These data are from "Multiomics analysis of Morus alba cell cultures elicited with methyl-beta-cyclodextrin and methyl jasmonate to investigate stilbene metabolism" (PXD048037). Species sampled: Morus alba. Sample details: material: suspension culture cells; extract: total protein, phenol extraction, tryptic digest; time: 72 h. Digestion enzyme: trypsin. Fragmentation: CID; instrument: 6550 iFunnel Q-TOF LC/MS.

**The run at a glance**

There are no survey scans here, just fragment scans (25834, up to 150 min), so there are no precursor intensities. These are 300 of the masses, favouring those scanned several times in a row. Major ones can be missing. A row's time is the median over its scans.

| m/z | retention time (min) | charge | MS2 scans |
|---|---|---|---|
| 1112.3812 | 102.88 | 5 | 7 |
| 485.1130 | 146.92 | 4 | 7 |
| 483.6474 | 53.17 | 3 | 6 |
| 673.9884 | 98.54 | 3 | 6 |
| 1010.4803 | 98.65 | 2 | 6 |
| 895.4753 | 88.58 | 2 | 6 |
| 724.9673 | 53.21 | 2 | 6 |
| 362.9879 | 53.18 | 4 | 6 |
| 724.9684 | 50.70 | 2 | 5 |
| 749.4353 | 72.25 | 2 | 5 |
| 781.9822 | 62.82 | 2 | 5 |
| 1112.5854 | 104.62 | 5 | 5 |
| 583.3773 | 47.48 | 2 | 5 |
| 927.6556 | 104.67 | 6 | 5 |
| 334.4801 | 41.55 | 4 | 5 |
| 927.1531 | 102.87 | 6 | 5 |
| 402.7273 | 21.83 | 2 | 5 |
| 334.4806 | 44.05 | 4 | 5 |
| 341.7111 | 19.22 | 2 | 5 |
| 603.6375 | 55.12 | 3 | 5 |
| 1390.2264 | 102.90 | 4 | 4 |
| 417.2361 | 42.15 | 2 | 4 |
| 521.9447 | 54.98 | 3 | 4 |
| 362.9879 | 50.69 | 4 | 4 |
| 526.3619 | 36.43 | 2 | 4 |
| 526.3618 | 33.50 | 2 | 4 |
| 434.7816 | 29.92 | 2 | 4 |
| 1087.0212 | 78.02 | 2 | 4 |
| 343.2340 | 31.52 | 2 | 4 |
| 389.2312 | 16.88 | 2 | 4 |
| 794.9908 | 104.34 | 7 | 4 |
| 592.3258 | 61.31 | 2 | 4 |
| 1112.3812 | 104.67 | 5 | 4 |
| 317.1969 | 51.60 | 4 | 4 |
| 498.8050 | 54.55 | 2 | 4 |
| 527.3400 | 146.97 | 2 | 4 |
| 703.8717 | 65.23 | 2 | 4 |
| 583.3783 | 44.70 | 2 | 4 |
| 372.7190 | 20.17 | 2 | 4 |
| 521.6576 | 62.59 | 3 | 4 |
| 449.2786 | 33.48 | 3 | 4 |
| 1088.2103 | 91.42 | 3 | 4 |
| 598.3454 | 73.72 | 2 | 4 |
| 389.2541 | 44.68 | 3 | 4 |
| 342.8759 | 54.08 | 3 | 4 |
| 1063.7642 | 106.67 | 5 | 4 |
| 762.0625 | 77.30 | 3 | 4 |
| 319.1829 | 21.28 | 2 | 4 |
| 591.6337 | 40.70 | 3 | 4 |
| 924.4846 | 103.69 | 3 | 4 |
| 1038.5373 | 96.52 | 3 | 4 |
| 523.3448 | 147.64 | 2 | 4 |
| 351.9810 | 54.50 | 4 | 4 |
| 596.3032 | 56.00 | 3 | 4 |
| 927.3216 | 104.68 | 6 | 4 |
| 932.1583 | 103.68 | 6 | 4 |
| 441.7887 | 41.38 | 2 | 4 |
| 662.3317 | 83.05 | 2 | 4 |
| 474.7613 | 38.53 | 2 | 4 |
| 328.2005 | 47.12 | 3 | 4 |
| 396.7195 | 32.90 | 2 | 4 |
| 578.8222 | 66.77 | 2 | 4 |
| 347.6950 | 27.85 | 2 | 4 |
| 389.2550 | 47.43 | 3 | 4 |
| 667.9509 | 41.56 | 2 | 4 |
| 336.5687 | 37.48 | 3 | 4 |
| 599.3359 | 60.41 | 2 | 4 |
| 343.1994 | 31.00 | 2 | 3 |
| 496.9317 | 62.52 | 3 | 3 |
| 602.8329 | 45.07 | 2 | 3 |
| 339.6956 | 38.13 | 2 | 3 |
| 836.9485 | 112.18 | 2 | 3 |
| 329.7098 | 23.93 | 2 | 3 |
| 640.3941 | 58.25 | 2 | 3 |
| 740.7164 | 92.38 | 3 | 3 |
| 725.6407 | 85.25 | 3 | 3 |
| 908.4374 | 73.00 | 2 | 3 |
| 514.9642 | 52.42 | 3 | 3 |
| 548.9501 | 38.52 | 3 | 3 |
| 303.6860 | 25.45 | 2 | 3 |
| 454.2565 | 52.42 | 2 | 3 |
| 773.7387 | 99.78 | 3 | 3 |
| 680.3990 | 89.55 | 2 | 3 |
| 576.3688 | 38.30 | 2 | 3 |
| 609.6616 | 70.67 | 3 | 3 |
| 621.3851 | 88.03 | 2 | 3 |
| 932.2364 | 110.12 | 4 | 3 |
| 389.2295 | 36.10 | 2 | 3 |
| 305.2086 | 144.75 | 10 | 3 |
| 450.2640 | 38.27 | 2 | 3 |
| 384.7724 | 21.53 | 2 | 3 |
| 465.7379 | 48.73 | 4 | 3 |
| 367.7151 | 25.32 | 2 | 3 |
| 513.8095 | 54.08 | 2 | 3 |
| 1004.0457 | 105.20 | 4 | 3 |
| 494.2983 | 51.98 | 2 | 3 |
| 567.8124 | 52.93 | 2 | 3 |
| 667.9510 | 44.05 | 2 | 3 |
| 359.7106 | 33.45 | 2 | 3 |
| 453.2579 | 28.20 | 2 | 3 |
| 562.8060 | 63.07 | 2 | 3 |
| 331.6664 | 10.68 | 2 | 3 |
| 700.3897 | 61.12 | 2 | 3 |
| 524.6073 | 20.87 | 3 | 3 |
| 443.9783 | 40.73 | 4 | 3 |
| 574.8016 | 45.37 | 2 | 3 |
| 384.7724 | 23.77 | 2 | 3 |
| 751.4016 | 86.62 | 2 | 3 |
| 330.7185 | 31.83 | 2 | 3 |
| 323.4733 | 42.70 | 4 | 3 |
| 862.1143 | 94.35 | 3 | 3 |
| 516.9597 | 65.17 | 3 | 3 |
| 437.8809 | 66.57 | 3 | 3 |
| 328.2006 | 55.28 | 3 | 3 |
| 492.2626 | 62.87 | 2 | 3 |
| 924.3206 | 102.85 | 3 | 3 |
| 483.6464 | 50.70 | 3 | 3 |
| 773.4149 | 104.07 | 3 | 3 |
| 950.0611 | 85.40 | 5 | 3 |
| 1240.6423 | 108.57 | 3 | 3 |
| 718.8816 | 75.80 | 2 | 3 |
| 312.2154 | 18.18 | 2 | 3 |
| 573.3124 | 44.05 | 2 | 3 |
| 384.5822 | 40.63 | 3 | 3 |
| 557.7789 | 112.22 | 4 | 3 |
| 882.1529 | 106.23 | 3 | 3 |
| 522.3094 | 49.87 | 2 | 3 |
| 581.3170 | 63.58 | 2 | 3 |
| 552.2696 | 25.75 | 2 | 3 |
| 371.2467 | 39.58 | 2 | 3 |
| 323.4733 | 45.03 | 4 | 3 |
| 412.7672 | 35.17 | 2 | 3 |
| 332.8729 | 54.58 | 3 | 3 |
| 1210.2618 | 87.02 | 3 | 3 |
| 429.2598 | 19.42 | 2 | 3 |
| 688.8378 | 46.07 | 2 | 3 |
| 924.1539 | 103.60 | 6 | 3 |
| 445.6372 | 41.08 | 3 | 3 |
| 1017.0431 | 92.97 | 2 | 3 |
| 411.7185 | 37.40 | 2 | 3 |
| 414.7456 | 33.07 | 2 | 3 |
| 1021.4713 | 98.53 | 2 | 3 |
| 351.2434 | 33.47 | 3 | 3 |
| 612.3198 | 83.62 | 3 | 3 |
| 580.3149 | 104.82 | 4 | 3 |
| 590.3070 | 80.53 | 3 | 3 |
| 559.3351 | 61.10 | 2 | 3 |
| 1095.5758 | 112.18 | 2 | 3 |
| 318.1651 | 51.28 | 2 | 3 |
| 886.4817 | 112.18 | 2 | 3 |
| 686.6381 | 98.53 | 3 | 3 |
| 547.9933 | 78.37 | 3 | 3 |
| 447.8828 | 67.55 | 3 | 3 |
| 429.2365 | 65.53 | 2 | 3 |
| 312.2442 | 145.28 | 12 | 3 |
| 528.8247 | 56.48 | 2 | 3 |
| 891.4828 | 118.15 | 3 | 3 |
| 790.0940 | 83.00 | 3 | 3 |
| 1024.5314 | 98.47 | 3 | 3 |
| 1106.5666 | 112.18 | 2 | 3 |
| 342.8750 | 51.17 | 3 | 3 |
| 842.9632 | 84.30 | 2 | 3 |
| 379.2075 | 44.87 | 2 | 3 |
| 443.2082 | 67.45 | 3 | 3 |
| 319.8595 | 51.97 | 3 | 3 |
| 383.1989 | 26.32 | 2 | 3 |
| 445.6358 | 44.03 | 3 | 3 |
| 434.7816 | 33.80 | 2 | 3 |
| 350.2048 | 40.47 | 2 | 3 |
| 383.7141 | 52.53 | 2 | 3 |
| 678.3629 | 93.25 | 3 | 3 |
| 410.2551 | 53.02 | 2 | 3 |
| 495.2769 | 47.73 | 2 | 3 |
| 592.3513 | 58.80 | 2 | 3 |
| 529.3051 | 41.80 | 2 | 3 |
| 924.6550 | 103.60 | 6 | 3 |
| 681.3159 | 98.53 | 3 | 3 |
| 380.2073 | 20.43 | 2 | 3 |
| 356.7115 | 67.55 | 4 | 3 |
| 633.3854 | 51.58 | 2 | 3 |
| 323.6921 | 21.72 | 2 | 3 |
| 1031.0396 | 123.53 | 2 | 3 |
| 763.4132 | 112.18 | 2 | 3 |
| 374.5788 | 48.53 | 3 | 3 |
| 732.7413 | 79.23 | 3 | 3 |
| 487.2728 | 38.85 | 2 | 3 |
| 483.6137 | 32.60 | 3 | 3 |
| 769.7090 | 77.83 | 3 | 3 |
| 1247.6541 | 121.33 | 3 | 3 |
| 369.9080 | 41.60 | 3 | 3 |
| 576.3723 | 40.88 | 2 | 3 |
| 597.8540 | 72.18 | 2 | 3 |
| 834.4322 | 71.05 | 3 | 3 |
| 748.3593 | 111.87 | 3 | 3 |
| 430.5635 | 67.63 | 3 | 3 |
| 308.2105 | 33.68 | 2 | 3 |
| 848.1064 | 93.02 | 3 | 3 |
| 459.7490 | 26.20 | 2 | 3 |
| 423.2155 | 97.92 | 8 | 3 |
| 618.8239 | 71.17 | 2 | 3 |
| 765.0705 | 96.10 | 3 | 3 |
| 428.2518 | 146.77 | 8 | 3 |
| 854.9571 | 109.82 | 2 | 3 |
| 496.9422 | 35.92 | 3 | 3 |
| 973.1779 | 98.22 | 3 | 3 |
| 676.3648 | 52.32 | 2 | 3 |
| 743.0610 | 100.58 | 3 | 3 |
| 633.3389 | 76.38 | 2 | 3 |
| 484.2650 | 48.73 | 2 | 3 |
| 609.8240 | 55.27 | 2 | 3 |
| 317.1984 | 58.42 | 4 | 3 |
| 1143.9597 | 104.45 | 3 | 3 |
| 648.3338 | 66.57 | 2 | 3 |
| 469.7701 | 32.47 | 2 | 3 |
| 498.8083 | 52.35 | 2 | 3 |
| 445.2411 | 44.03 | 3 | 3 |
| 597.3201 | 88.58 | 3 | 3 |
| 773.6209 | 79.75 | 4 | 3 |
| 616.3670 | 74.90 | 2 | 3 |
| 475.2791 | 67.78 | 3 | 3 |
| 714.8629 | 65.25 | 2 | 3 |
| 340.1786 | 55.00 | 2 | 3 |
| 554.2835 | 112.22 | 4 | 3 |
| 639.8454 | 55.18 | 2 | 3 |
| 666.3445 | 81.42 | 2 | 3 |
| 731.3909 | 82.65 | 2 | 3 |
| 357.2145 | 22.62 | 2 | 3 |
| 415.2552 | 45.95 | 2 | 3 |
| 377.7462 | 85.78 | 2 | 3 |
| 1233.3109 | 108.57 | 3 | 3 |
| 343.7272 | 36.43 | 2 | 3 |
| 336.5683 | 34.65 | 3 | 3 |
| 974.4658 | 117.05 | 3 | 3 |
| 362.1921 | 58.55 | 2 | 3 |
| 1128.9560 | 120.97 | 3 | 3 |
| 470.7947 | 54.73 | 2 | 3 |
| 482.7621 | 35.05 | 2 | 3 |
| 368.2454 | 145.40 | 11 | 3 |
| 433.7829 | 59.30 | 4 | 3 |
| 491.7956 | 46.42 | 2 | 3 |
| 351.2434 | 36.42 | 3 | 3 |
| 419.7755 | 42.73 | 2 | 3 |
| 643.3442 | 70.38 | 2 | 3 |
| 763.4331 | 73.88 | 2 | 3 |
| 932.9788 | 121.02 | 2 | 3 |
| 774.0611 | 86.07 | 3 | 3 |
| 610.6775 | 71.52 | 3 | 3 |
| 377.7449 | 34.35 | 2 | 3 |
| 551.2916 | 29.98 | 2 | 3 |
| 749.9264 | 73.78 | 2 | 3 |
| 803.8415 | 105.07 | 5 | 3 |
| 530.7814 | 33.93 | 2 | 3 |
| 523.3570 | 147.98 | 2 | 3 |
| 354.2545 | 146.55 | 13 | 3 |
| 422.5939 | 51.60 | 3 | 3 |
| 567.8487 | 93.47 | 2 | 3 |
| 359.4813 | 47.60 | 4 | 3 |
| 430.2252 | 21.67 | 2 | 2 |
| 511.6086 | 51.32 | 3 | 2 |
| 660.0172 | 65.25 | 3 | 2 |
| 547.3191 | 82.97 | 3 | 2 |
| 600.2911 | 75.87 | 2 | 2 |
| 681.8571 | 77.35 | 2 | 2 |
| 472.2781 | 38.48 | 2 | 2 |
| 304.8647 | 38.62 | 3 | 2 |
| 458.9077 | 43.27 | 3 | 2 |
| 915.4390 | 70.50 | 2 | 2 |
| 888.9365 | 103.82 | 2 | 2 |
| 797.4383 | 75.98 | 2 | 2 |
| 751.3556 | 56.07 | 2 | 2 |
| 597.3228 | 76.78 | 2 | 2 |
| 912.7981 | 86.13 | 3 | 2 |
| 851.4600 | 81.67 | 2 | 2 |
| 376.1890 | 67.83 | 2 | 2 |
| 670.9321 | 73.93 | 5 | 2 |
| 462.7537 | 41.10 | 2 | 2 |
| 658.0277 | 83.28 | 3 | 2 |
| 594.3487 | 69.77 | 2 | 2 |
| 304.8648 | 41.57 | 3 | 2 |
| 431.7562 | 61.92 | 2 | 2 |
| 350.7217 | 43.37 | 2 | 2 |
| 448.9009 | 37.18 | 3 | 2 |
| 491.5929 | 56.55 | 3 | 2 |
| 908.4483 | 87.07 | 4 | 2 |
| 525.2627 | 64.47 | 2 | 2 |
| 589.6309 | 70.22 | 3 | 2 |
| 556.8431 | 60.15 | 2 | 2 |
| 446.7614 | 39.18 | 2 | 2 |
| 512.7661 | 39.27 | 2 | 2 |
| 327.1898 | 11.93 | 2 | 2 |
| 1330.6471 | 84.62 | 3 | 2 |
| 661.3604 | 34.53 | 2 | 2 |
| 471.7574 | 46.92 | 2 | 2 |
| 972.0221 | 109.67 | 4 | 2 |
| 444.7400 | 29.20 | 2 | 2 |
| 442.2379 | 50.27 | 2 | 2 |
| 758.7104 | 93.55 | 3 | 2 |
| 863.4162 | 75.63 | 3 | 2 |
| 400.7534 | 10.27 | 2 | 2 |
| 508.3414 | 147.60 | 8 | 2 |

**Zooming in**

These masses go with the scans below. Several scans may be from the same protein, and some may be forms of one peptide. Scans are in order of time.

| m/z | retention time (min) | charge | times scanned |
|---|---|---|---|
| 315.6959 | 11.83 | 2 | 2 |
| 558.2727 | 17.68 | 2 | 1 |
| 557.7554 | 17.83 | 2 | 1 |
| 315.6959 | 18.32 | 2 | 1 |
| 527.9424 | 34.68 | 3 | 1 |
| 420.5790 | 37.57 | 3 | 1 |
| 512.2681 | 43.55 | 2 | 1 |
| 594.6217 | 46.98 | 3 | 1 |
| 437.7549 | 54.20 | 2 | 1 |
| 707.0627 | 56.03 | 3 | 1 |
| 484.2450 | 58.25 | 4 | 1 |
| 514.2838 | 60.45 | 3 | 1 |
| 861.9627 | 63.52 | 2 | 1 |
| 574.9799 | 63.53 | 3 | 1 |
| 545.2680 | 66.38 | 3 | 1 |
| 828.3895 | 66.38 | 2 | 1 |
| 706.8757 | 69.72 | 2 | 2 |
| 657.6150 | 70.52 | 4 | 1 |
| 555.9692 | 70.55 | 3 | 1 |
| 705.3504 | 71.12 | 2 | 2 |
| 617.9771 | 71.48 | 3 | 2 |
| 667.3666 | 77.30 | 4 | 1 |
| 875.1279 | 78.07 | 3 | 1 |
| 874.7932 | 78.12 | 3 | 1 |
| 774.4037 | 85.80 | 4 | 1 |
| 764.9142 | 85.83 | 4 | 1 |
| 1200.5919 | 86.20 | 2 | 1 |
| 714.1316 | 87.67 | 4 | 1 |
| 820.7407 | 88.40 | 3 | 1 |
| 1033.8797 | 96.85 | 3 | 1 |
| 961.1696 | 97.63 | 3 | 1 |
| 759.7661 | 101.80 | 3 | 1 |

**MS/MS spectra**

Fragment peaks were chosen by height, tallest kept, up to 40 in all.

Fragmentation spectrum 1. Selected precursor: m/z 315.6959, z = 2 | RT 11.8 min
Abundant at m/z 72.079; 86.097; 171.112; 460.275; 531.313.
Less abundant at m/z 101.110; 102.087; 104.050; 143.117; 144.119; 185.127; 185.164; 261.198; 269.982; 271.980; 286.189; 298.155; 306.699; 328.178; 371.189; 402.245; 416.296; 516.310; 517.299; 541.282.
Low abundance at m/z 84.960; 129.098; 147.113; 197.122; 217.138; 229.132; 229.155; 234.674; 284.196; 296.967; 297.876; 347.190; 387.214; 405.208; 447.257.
Assignment: not identified

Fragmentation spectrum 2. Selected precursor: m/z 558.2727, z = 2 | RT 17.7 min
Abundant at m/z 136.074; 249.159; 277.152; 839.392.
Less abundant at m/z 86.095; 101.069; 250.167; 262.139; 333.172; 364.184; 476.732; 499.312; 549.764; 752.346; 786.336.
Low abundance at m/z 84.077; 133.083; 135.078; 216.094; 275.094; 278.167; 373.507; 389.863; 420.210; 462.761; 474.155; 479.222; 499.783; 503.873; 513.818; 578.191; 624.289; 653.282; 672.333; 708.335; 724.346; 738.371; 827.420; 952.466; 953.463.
Assignment: YISQQYADK - almost certain, 99%
Peaks accounted for: 262.139 (y2), 333.172 (y3), 624.289 (y5), 752.346 (y6), 839.392 (y7), 952.466 (y8), 476.732 (y8++), 277.152 (b2), 364.184 (b3), 479.222 (y4-NH3), 249.159 (a2), 549.764 (parent-NH3++), 216.094 (int SQ), 86.095 (Imm-L/I), 101.069 (Imm-Q), 136.074 (Imm-Y)

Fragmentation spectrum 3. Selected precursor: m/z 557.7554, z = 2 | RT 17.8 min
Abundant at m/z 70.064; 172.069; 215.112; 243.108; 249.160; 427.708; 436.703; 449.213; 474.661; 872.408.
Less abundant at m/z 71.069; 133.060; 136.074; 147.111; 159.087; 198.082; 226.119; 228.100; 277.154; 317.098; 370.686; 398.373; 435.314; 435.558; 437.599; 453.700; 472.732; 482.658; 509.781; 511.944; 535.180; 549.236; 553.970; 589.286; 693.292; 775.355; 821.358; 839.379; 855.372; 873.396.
Assignment: GGGAPEGNWRN - almost certain, 99%
Peaks accounted for: 133.060 (y1), 589.286 (y4), 775.355 (y6), 872.408 (y7), 436.703 (y7++), 172.069 (b3), 243.108 (b4), 855.372 (y7-NH3), 215.112 (a4), 549.236 (parent-NH3++), 226.119 (int GAP), 70.064 (Imm-P)

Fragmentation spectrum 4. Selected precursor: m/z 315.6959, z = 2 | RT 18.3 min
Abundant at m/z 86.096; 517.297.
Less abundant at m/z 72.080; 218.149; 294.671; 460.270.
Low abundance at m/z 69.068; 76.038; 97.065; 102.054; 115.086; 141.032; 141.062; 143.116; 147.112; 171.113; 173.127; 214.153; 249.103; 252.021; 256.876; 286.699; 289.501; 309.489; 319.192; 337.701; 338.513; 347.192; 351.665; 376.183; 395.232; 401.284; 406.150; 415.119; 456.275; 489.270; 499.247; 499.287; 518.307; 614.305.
Assignment: no reliable match

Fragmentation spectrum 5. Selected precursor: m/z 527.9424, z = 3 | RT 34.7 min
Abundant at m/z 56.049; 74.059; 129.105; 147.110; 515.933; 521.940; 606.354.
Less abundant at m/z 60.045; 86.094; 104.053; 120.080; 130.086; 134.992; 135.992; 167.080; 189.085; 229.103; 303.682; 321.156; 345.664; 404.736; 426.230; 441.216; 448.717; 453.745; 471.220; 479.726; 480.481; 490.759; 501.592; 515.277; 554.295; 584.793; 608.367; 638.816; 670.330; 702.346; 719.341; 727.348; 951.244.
Assignment: KVESASGDTTFQALK - highly likely, 90%
Peaks accounted for: 147.110 (y1), 74.059 (y1++), 606.354 (y5), 303.682 (y5++), 404.736 (y7++), 490.759 (y9++), 727.348 (y14++), 515.277 (b5), 130.086 (y1-NH3), 426.230 (b4-H2O), 479.726 (b10-H2O++), 521.940 (parent-H2O+++), 86.094 (Imm-L/I), 120.080 (Imm-F)

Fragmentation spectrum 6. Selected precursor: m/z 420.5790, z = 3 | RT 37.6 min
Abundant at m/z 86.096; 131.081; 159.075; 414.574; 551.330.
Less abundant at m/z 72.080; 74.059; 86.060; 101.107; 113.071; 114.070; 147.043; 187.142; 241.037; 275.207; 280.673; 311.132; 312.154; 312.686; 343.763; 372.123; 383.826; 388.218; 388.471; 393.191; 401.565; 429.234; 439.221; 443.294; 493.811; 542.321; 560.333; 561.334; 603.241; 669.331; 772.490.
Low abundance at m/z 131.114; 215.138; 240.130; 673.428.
Assignment: GTDTIVLGVEKK - almost certain, 99%
Peaks accounted for: 74.059 (y1++), 275.207 (y2), 560.333 (y5), 280.673 (y5++), 673.428 (y6), 772.490 (y7), 443.294 (y8++), 493.811 (y9++), 551.330 (y10++), 159.075 (b2), 542.321 (y5-H2O), 131.081 (a2), 414.574 (parent-H2O+++), 187.142 (int TI-CO), 215.138 (int TI), 429.234 (int DTIV), 72.080 (Imm-V), 86.096 (Imm-L/I), 101.107 (Imm-K)

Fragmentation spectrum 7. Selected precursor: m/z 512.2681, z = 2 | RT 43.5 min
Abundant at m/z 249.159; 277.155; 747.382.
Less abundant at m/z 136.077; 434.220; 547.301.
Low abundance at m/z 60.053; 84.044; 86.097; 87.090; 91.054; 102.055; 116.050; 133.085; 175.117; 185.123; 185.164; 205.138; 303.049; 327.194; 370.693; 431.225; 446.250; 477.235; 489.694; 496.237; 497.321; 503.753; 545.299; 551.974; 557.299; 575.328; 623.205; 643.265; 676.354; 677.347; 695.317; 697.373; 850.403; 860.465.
Assignment: YIAEIC[+57.0215]VR - almost certain, 99%
Peaks accounted for: 175.117 (y1), 434.220 (y3), 547.301 (y4), 676.354 (y5), 747.382 (y6), 860.465 (y7), 277.155 (b2), 477.235 (b4), 249.159 (a2), 503.753 (parent-NH3++), 84.044 (Imm-E-H2O), 86.097 (Imm-L/I), 102.055 (Imm-E), 136.077 (Imm-Y)

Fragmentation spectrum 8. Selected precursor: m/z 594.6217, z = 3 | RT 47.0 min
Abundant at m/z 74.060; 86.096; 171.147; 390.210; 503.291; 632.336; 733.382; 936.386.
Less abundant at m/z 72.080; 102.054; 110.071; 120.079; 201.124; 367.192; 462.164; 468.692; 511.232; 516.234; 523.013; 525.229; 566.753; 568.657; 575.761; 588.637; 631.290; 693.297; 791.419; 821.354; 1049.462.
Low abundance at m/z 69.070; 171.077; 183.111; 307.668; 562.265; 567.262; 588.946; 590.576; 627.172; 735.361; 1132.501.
Assignment: no confident match

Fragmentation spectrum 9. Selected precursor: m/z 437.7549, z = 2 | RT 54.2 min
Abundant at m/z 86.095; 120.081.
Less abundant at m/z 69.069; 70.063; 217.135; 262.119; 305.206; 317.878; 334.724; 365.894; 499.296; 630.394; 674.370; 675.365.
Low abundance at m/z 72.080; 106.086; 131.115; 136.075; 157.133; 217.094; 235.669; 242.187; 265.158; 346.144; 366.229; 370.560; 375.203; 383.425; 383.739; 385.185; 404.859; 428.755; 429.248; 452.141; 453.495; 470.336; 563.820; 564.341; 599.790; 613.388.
Assignment: no reliable match

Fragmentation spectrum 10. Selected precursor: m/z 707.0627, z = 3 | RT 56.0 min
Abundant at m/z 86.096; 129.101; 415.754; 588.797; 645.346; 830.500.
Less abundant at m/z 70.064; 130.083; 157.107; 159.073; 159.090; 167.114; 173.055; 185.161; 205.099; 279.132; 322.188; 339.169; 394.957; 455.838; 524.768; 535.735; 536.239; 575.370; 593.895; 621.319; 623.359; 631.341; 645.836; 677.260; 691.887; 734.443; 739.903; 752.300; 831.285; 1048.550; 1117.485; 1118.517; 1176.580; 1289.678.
Assignment: KLPSQSPPPDEIPASTTLIK - about even, 60%; alternatively something unlisted - about even, 40%
Peaks accounted for: 575.370 (y5), 830.500 (y8), 415.754 (y8++), 739.903 (y14++), 1176.580 (b11), 588.797 (b11++), 1289.678 (b12), 645.346 (b12++), 129.101 (y1-H2O), 623.359 (b6-H2O), 536.239 (int PPPDE), 70.064 (Imm-P), 86.096 (Imm-L/I)

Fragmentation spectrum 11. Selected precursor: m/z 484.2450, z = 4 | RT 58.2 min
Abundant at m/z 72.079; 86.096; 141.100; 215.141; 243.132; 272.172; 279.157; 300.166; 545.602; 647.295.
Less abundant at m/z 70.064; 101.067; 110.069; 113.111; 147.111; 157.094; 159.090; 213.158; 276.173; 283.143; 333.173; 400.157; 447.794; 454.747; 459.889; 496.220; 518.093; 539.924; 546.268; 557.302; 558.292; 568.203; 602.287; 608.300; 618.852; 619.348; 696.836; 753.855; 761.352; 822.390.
Assignment: LWIEVEAHHFDPNAQK - highly likely, 85%; alternatively something unlisted - less likely, 15%
Peaks accounted for: 147.111 (y1), 557.302 (y5), 279.157 (y5++), 647.295 (y11++), 696.836 (y12++), 761.352 (y13++), 545.602 (y14+++), 300.166 (b2), 558.292 (b9++), 459.889 (b11+++), 272.172 (a2), 243.132 (int IE), 400.157 (int HFD), 70.064 (Imm-P), 72.079 (Imm-V), 86.096 (Imm-L/I), 110.069 (Imm-H), 159.090 (Imm-W)

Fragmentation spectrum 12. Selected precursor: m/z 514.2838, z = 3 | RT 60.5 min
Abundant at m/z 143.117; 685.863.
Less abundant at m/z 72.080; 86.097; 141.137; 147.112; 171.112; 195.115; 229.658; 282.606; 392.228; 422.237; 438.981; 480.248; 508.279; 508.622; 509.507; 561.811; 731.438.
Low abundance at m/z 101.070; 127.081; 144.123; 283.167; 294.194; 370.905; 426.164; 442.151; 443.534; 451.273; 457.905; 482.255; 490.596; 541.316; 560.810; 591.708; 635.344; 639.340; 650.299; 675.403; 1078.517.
Assignment: AVTFYDLGSAAGLKK - highly likely, 90%
Peaks accounted for: 147.112 (y1), 294.194 (y6++), 731.438 (y8), 561.811 (y11++), 635.344 (y12++), 685.863 (y13++), 171.112 (b2), 1078.517 (b11-H2O), 143.117 (a2), 508.279 (parent-H2O+++), 426.164 (int FYD), 72.080 (Imm-V), 86.097 (Imm-L/I)

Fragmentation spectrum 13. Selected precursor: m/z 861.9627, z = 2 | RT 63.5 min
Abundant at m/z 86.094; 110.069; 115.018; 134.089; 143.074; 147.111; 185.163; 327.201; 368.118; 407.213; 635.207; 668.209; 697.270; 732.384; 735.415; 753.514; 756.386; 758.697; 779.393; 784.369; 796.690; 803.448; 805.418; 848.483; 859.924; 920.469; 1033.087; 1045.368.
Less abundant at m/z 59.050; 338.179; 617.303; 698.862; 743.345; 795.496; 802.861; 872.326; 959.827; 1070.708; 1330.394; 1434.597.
Assignment: IVNLDDHIALAC[+57.0215]AGLK - highly likely, 90%
Peaks accounted for: 147.111 (y1), 803.448 (y8), 698.862 (y13++), 805.418 (y15++), 327.201 (b3), 920.469 (b8), 185.163 (a2), 368.118 (int DDH), 86.094 (Imm-L/I), 110.069 (Imm-H)

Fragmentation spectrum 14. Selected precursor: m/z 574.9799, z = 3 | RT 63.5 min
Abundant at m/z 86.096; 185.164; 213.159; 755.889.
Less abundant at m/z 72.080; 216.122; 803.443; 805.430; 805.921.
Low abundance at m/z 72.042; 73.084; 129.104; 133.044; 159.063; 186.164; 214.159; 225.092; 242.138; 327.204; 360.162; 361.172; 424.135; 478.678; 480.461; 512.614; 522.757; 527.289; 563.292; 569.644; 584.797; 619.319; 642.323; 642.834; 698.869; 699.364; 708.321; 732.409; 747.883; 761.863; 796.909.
Same neutral mass as scan 13, at another charge and at about the same time. Shared peaks include scan 13's b3, y8, y13++ and y15++.
Assignment: IVNLDDHIALAC[+57.0215]AGLK - almost certain, 99%
Peaks accounted for: 619.319 (y6), 732.409 (y7), 803.443 (y8), 527.289 (y10++), 642.323 (y12++), 698.869 (y13++), 755.889 (y14++), 805.430 (y15++), 213.159 (b2), 327.204 (b3), 129.104 (y1-H2O), 796.909 (y15-NH3++), 185.164 (a2), 72.080 (Imm-V), 86.096 (Imm-L/I), 133.044 (Imm-C(cam)), 73.084 (Imm-V 13C)

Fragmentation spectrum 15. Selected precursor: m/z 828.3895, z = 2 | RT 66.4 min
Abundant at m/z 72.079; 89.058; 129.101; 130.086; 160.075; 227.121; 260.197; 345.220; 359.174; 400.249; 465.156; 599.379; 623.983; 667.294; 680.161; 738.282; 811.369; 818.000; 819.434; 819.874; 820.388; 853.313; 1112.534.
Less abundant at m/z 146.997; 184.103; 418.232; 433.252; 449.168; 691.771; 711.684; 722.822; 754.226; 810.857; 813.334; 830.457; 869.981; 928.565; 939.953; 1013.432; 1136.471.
Assignment: NPFGQVPAFEDGDLK with a sodium ion in place of a proton (+21.982 Da); the site is not settled - less likely, 25%; alternatively something unlisted - more likely than not, 75%
Peaks accounted for: 260.197 (y2), 1112.534 (y10), 359.174 (b3), 129.101 (y1-H2O), 130.086 (y1-NH3), 819.874 (parent-NH3++), 72.079 (Imm-V)

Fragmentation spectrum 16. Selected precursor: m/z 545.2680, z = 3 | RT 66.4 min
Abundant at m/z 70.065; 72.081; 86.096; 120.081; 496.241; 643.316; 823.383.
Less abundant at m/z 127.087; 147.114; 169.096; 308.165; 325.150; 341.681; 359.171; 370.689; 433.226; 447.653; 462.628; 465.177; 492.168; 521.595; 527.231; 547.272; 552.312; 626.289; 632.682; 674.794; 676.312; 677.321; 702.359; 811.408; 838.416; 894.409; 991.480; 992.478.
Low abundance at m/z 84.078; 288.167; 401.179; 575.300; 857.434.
Assignment: NPFGQVPAFEDGDLK - almost certain, 99%
Peaks accounted for: 147.114 (y1), 547.272 (y5), 676.312 (y6), 823.383 (y7), 894.409 (y8), 991.480 (y9), 496.241 (y9++), 359.171 (b3), 643.316 (b6), 811.408 (b8), 527.231 (b5-NH3), 626.289 (b6-NH3), 169.096 (int PA), 70.065 (Imm-P), 72.081 (Imm-V), 86.096 (Imm-L/I), 120.081 (Imm-F)

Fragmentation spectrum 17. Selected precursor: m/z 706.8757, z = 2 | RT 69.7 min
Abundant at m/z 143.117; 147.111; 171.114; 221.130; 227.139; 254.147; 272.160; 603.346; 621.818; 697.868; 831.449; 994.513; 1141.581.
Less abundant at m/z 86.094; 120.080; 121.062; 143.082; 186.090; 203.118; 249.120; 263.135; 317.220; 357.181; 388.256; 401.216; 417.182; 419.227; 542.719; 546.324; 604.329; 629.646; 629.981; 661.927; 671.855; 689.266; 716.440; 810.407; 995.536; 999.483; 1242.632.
Relative to scan 12, this peptide measures about 128.09 Da lighter. Recurring here: scan 12's b2 and y1. Shifted by that mass, divided by the ion's charge: that scan's y8 to 603.346 (y7 here), y13++ to 621.818 (y12++ here).
Assignment: AVTFYDLGSAAGLK - almost certain, 99%
Peaks accounted for: 147.111 (y1), 317.220 (y3), 388.256 (y4), 546.324 (y6), 603.346 (y7), 716.440 (y8), 831.449 (y9), 994.513 (y10), 1141.581 (y11), 1242.632 (y12), 621.818 (y12++), 171.114 (b2), 272.160 (b3), 419.227 (b4), 810.407 (b7), 254.147 (b3-H2O), 401.216 (b4-H2O), 143.117 (a2), 697.868 (parent-H2O++), 143.082 (int AA), 221.130 (int TF-CO), 249.120 (int TF), 86.094 (Imm-L/I), 120.080 (Imm-F)

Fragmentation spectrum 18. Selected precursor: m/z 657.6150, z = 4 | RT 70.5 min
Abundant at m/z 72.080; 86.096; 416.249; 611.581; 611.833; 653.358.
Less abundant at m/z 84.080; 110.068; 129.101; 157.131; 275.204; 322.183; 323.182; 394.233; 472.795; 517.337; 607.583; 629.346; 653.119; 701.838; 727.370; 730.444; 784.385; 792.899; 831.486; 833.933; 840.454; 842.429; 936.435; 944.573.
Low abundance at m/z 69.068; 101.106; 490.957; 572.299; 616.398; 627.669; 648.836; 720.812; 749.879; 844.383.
Assignment: LAHLYEIGEDKDLSVLTNVELKK - highly likely, 90%
Peaks accounted for: 275.204 (y2), 517.337 (y4), 616.398 (y5), 730.444 (y6), 831.486 (y7), 416.249 (y7++), 944.573 (y8), 472.795 (y8++), 611.581 (y21++++), 322.183 (b3), 727.370 (b6), 840.454 (b7), 792.899 (b14++), 842.429 (b15++), 129.101 (y1-H2O), 784.385 (b14-NH3++), 833.933 (b15-NH3++), 157.131 (a2), 653.119 (parent-H2O++++), 653.358 (parent-NH3++++), 72.080 (Imm-V), 84.080 (Imm-K-NH3), 86.096 (Imm-L/I), 101.106 (Imm-K), 110.068 (Imm-H), 611.833 (y21++++ 13C)

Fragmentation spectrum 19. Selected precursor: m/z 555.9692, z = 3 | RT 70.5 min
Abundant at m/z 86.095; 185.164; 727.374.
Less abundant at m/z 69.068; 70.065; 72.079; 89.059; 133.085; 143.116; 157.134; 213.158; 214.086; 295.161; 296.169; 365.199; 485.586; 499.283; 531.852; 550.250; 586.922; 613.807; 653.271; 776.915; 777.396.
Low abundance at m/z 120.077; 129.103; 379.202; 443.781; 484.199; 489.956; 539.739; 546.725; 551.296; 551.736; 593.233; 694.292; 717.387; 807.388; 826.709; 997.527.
Assignment: IVNLDDHIALACAGLK - less likely, 35%; alternatively something unlisted - more likely than not, 65%
Peaks accounted for: 613.807 (y12++), 727.374 (y14++), 776.915 (y15++), 213.158 (b2), 807.388 (b7), 129.103 (y1-H2O), 365.199 (y8-NH3++), 185.164 (a2), 72.079 (Imm-V), 86.095 (Imm-L/I)

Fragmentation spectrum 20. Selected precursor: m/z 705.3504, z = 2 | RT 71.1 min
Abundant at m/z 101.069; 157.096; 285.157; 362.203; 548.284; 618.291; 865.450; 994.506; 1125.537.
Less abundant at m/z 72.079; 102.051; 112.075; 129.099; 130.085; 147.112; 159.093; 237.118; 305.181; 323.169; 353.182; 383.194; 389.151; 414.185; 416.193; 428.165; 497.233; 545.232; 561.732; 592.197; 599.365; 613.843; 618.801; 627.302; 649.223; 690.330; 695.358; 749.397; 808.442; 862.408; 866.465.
Assignment: GVQMEGLFWGASK - almost certain, 99%
Peaks accounted for: 147.112 (y1), 305.181 (y3), 362.203 (y4), 548.284 (y5), 695.358 (y6), 808.442 (y7), 865.450 (y8), 994.506 (y9), 1125.537 (y10), 627.302 (y11++), 157.096 (b2), 285.157 (b3), 416.193 (b4), 545.232 (b5), 862.408 (b8), 130.085 (y1-NH3), 618.291 (y11-H2O++), 618.801 (y11-NH3++), 389.151 (int QME), 72.079 (Imm-V), 101.069 (Imm-Q), 159.093 (Imm-W)

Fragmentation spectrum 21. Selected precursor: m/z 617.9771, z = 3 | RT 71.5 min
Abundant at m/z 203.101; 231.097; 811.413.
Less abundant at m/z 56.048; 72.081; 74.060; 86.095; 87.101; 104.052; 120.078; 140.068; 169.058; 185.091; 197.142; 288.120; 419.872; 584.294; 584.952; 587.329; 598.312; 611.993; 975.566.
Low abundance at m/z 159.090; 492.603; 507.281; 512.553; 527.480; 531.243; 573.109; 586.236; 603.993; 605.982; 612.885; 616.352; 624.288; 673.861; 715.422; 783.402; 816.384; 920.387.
Assignment: TEGSMDAANLFKPMLAR - highly likely, 90%
Peaks accounted for: 587.329 (y5), 715.422 (y6), 975.566 (y8), 616.352 (y11++), 673.861 (y12++), 811.413 (y15++), 584.294 (y16+++), 231.097 (b2), 288.120 (b3), 624.288 (b12-H2O++), 74.060 (a1), 203.101 (a2), 86.095 (Imm-L/I), 104.052 (Imm-M)

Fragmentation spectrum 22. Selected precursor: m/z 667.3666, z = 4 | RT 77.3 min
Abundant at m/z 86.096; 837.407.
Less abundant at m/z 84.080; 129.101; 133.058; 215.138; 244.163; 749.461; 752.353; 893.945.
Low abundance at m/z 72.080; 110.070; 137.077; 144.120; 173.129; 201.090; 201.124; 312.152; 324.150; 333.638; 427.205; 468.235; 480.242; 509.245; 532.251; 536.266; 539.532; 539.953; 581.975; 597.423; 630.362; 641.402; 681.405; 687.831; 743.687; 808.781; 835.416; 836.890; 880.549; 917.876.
Assignment: ELTVKPVILGLETDHSVVAEYEPK - highly likely, 90%
Peaks accounted for: 244.163 (y2), 536.266 (y4), 835.416 (y7), 687.831 (y12++), 752.353 (y13++), 837.407 (y15++), 893.945 (y16++), 808.781 (y22+++), 880.549 (b8), 129.101 (y1-H2O), 324.150 (y5-H2O++), 749.461 (b7-H2O), 215.138 (a2), 173.129 (int TV-CO), 201.124 (int TV), 72.080 (Imm-V), 84.080 (Imm-K-NH3), 86.096 (Imm-L/I), 110.070 (Imm-H)

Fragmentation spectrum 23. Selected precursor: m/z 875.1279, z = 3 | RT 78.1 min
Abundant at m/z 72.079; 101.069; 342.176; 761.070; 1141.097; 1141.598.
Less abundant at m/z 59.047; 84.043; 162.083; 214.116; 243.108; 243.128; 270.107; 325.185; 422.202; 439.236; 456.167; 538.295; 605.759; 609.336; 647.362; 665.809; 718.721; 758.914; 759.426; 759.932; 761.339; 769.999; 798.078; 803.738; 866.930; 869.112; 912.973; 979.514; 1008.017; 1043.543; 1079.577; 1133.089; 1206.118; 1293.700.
Assignment: VNQPVAGNYYPLN[+0.9840]LGIYIQDDKK - about even, 45%; alternatively VNQPVAGN[+0.9840]YYPLNLGIYIQDDKK - less likely, 25%; alternatively something unlisted - less likely, 30%
Localization is not certain.
Fragments explained for the leading candidate: 1079.577 (y9), 759.426 (y13++), 979.514 (y16++), 1008.017 (y17++), 1043.543 (y18++), 1141.598 (y20++), 214.116 (b2), 342.176 (b3), 439.236 (b4), 538.295 (b5), 609.336 (b6), 1133.089 (y20-NH3++), 422.202 (b4-NH3), 869.112 (parent-H2O+++), 243.108 (int NQ), 72.079 (Imm-V), 759.932 (y13++ 13C)

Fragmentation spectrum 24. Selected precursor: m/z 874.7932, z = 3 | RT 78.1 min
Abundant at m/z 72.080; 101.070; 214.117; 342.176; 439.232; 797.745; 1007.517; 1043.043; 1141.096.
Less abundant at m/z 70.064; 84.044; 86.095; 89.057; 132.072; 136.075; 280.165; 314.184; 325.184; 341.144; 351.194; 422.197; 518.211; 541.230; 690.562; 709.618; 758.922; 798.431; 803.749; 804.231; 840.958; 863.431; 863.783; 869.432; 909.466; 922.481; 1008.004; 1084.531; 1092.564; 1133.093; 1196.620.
Assignment: VNQPVAGNYYPLNLGIYIQDDKK - highly likely, 90%
Peaks accounted for: 909.466 (y7), 758.922 (y13++), 1007.517 (y17++), 1043.043 (y18++), 1092.564 (y19++), 1141.096 (y20++), 803.749 (y21+++), 214.117 (b2), 342.176 (b3), 439.232 (b4), 1196.620 (y21-NH3++), 422.197 (b4-NH3), 314.184 (a3), 70.064 (Imm-P), 72.080 (Imm-V), 84.044 (Imm-Q-NH3), 86.095 (Imm-L/I), 101.070 (Imm-Q), 136.075 (Imm-Y)

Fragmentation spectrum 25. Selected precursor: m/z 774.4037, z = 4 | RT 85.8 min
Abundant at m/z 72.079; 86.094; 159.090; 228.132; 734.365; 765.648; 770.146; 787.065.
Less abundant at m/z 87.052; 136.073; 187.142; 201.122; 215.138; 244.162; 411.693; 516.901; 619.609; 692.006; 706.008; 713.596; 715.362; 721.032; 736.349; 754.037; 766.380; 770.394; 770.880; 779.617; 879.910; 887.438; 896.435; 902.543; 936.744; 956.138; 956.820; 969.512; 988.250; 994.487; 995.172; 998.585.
Assignment: no confident match

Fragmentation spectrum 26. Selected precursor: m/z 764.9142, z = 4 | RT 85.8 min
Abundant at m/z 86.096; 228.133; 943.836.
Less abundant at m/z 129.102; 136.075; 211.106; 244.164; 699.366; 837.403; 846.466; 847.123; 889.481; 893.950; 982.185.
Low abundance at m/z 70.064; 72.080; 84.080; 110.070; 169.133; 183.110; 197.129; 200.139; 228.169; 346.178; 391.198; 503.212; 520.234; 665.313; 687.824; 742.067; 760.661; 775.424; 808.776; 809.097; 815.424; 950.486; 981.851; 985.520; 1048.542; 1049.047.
Relative to scan 22, the neutral mass is about 390.19 Da heavier. Shared peaks include scan 22's y2, y12++, y15++, y16++ and y22+++.
Assignment: LNYELTVKPVILGLETDHSVVAEYEPK - almost certain, 99%
Peaks accounted for: 244.164 (y2), 665.313 (y5), 687.824 (y12++), 837.403 (y15++), 893.950 (y16++), 950.486 (y17++), 1048.542 (y19++), 699.366 (y19+++), 742.067 (y20+++), 808.776 (y22+++), 846.466 (y23+++), 889.481 (y24+++), 943.836 (y25+++), 981.851 (y26+++), 228.133 (b2), 391.198 (b3), 520.234 (b4), 129.102 (y1-H2O), 211.106 (b2-NH3), 503.212 (b4-NH3), 815.424 (b7-H2O), 200.139 (a2), 760.661 (parent-NH3++++), 169.133 (int PV-CO), 197.129 (int PV), 228.169 (int VK), 70.064 (Imm-P), 72.080 (Imm-V), 84.080 (Imm-K-NH3), 86.096 (Imm-L/I), 110.070 (Imm-H), 136.075 (Imm-Y), 982.185 (y26+++ 13C), 1049.047 (y19++ 13C)

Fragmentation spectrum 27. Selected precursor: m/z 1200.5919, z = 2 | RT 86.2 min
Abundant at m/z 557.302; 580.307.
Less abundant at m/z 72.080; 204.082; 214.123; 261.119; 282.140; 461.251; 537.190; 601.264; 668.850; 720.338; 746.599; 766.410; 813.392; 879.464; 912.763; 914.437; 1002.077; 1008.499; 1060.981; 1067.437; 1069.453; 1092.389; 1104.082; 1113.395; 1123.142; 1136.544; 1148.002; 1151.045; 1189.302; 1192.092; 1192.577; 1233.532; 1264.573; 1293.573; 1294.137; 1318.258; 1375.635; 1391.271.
Assignment: [-17.0265]-QAVANLWIEVEAHHFDPNAQK - highly likely, 90%
Peaks accounted for: 557.302 (y5), 1293.573 (y11), 282.140 (b3), 580.307 (b6), 879.464 (b8), 1008.499 (b9), 1375.635 (y12-NH3), 1136.544 (y20-NH3++), 1192.092 (parent-NH3++), 72.080 (Imm-V)

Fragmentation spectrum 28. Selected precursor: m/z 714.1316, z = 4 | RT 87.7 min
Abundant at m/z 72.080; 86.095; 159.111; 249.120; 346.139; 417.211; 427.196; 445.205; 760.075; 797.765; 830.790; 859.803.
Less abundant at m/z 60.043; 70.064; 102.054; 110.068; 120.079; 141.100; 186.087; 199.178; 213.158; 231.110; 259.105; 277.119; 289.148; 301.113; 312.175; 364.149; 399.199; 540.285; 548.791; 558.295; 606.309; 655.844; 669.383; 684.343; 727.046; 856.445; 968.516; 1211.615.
Assignment: EFSVLVDRPVGGSSIVDGQIELMLHR - highly likely, 90%
Peaks accounted for: 312.175 (y2), 669.383 (y5), 548.791 (y9++), 1211.615 (y10), 606.309 (y10++), 655.844 (y11++), 856.445 (y16++), 727.046 (y20+++), 760.075 (y21+++), 797.765 (y22+++), 830.790 (y23+++), 859.803 (y24+++), 277.119 (b2), 364.149 (b3), 540.285 (y9-NH3++), 259.105 (b2-H2O), 346.139 (b3-H2O), 445.205 (b4-H2O), 558.295 (b5-H2O), 102.054 (a1), 249.120 (a2), 186.087 (int GQ), 213.158 (int VL), 301.113 (int DGQ), 60.043 (Imm-S), 70.064 (Imm-P), 72.080 (Imm-V), 86.095 (Imm-L/I), 120.079 (Imm-F)

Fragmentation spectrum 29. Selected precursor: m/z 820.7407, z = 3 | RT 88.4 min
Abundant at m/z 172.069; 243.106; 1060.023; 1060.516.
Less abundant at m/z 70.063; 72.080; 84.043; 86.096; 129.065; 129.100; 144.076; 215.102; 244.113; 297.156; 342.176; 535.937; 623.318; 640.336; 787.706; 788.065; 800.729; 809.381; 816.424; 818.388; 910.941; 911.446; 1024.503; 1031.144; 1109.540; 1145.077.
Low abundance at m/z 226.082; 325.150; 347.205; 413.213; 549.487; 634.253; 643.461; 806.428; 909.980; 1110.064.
Assignment: [+43.0058]-QAVANLWIEVEAHHFDPNAQK - less likely, 35%; alternatively something unlisted - more likely than not, 65%
Peaks accounted for: 910.941 (y15++), 1024.503 (y17++), 1060.023 (y18++), 1109.540 (y19++), 1145.077 (y20++), 172.069 (b1), 243.106 (b2), 342.176 (b3), 413.213 (b4), 640.336 (b6), 129.100 (y1-H2O), 226.082 (b2-NH3), 325.150 (b3-NH3), 623.318 (b6-NH3), 809.381 (b7-NH3), 144.076 (a1), 70.063 (Imm-P), 72.080 (Imm-V), 86.096 (Imm-L/I), 911.446 (y15++ 13C), 1060.516 (y18++ 13C)

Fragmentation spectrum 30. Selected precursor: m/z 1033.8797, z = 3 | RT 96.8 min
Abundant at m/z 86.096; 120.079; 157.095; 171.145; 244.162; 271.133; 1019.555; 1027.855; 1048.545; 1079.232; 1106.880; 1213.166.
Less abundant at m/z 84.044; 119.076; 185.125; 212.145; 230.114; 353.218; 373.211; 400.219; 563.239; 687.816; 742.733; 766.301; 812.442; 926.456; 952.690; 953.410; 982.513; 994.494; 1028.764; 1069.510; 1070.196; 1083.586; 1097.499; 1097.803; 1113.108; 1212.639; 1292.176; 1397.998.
Assignment: [+43.0058]-LNYELTVKPVILGLETDHSVVAEYEPK - less likely, 35%; alternatively something unlisted - more likely than not, 65%
Peaks accounted for: 244.162 (y2), 373.211 (y3), 687.816 (y12++), 1048.545 (y19++), 1212.639 (y22++), 157.095 (b1), 271.133 (b2), 563.239 (b4), 1083.586 (b19++), 1027.855 (parent-H2O+++), 84.044 (Imm-E-H2O), 86.096 (Imm-L/I)

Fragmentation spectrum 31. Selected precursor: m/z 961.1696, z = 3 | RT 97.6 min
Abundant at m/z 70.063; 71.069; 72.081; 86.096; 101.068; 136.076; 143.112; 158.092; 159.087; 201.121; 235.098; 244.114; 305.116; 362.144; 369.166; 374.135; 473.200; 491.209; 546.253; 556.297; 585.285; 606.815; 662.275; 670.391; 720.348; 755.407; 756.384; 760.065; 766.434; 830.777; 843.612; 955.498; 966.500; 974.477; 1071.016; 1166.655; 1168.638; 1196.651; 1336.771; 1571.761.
Assignment: [+27.9949]-EFSVLVDRPVGGSSIVDGQIELMLHR - about even, 40%; alternatively something unlisted - about even, 60%
Peaks accounted for: 556.297 (y4), 305.116 (b2), 491.209 (b4), 974.477 (b8), 158.092 (y1-NH3), 374.135 (b3-H2O), 473.200 (b4-H2O), 955.498 (parent-NH3+++), 70.063 (Imm-P), 72.081 (Imm-V), 86.096 (Imm-L/I)

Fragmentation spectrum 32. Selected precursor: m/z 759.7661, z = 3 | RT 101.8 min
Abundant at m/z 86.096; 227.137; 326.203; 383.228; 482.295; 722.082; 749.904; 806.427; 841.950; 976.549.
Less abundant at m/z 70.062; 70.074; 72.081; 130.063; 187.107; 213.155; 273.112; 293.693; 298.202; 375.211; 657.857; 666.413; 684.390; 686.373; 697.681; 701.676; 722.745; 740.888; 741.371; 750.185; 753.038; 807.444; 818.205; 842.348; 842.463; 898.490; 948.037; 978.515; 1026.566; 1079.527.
Assignment: [+42.0106]-ALVGVLALQGSFNEHIAALRR - highly likely, 90%
Peaks accounted for: 293.693 (y5++), 749.904 (y13++), 806.427 (y14++), 841.950 (y15++), 898.490 (y16++), 948.037 (y17++), 976.549 (y18++), 722.082 (y20+++), 227.137 (b2), 326.203 (b3), 383.228 (b4), 482.295 (b5), 666.413 (b7), 740.888 (y13-H2O++), 741.371 (y13-NH3++), 72.081 (Imm-V), 86.096 (Imm-L/I)

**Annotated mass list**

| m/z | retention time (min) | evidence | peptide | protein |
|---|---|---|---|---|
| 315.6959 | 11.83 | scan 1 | unassigned | - |
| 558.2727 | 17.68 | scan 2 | YISQQYADK | glutathione transferase (W9QWQ9) |
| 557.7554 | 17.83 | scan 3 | GGGAPEGNWRN | Glycine-rich RNA-binding protein 7 (W9QGZ6) |
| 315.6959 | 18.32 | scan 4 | unassigned | - |
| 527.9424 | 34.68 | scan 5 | KVESASGDTTFQALK | Chaperone protein (W9RSC3) |
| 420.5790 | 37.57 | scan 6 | GTDTIVLGVEKK | Proteasome subunit alpha type (W9SKJ6) |
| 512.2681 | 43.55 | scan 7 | YIAEIC[+57.0215]VR | Single-stranded DNA-binding protein (W9S301) |
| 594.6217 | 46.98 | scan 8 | unassigned | - |
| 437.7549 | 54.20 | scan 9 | unassigned | - |
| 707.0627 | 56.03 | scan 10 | KLPSQSPPPDEIPASTTLIK (uncertain) | Chaperone protein (W9RSC3), if the peptide is right |
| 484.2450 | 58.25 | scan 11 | LWIEVEAHHFDPNAQK | glutathione transferase (W9QWQ9) |
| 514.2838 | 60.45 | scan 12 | AVTFYDLGSAAGLKK | Elongation factor 1-delta (W9RY62) |
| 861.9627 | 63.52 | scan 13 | IVNLDDHIALAC[+57.0215]AGLK | Proteasome subunit alpha type (W9SKJ6) |
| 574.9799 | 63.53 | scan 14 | IVNLDDHIALAC[+57.0215]AGLK | Proteasome subunit alpha type (W9SKJ6) |
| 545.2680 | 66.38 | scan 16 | NPFGQVPAFEDGDLK | glutathione transferase (W9QWQ9) |
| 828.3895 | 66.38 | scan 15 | NPFGQVPAFEDGDLK + a sodium ion in place of a proton (+21.982 Da) (site open) (only a guess) | glutathione transferase (W9QWQ9), if the peptide is right |
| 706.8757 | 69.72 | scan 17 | AVTFYDLGSAAGLK | Elongation factor 1-delta (W9RY62) |
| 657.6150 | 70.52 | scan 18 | LAHLYEIGEDKDLSVLTNVELKK | Lysosomal alpha-mannosidase (W9R0K3) |
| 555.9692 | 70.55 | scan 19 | IVNLDDHIALACAGLK (only a guess) | Proteasome subunit alpha type (W9SKJ6), if the peptide is right |
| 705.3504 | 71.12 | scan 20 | GVQMEGLFWGASK | Elongation factor 1-delta (W9RY62) |
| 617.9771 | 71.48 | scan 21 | TEGSMDAANLFKPMLAR | Chaperone protein (W9RSC3) |
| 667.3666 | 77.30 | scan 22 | ELTVKPVILGLETDHSVVAEYEPK | glutathione transferase (W9QWQ9) |
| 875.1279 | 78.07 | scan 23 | VNQPVAGNYYPLN[+0.9840]LGIYIQDDKK (only a guess) | Lysosomal alpha-mannosidase (W9R0K3), if the peptide is right |
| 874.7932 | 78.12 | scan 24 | VNQPVAGNYYPLNLGIYIQDDKK | Lysosomal alpha-mannosidase (W9R0K3) |
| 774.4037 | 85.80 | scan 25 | unassigned | - |
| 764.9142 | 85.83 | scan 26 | LNYELTVKPVILGLETDHSVVAEYEPK | glutathione transferase (W9QWQ9) |
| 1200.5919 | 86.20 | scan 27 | [-17.0265]-QAVANLWIEVEAHHFDPNAQK | glutathione transferase (W9QWQ9) |
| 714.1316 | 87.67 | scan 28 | EFSVLVDRPVGGSSIVDGQIELMLHR | Lysosomal alpha-mannosidase (W9R0K3) |
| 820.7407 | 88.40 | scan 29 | [+43.0058]-QAVANLWIEVEAHHFDPNAQK (only a guess) | glutathione transferase (W9QWQ9), if the peptide is right |
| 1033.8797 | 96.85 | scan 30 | [+43.0058]-LNYELTVKPVILGLETDHSVVAEYEPK (only a guess) | glutathione transferase (W9QWQ9), if the peptide is right |
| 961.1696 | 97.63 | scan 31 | [+27.9949]-EFSVLVDRPVGGSSIVDGQIELMLHR (only a guess) | Lysosomal alpha-mannosidase (W9R0K3), if the peptide is right |
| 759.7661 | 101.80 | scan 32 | [+42.0106]-ALVGVLALQGSFNEHIAALRR | glutaminase (W9RH61) |

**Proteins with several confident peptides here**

- Scans 2, 11, 16, 22, 26 and 27: 6 peptides of glutathione transferase (L484_009075, W9QWQ9, Morus notabilis). These scans cover residues 50-64, 74-82 and 94-141 of its 223 residues. Scans 15, 29 and 30 may belong here too.
- Scans 5 and 21: 2 peptides of Chaperone protein (L484_004713, W9RSC3, Morus notabilis). These scans cover residues 152-166 and 291-307 of its 911 residues. Scan 10 may belong here too.
- Scans 6, 13 and 14: 2 peptides of Proteasome subunit alpha type (L484_026660, W9SKJ6, Morus notabilis). These scans cover residues 38-49 and 63-78 of its 239 residues. Scan 19 may belong here too.
- Scans 12, 17 and 20: 3 peptides of Elongation factor 1-delta (L484_005497, W9RY62, Morus notabilis). These scans cover residues 2-16 and 163-175 of its 241 residues.
- Scans 18, 24 and 28: 3 peptides of Lysosomal alpha-mannosidase (L484_008686, W9R0K3, Morus notabilis). These scans cover residues 644-692 and 800-822 of its 901 residues. Scans 23 and 31 may belong here too.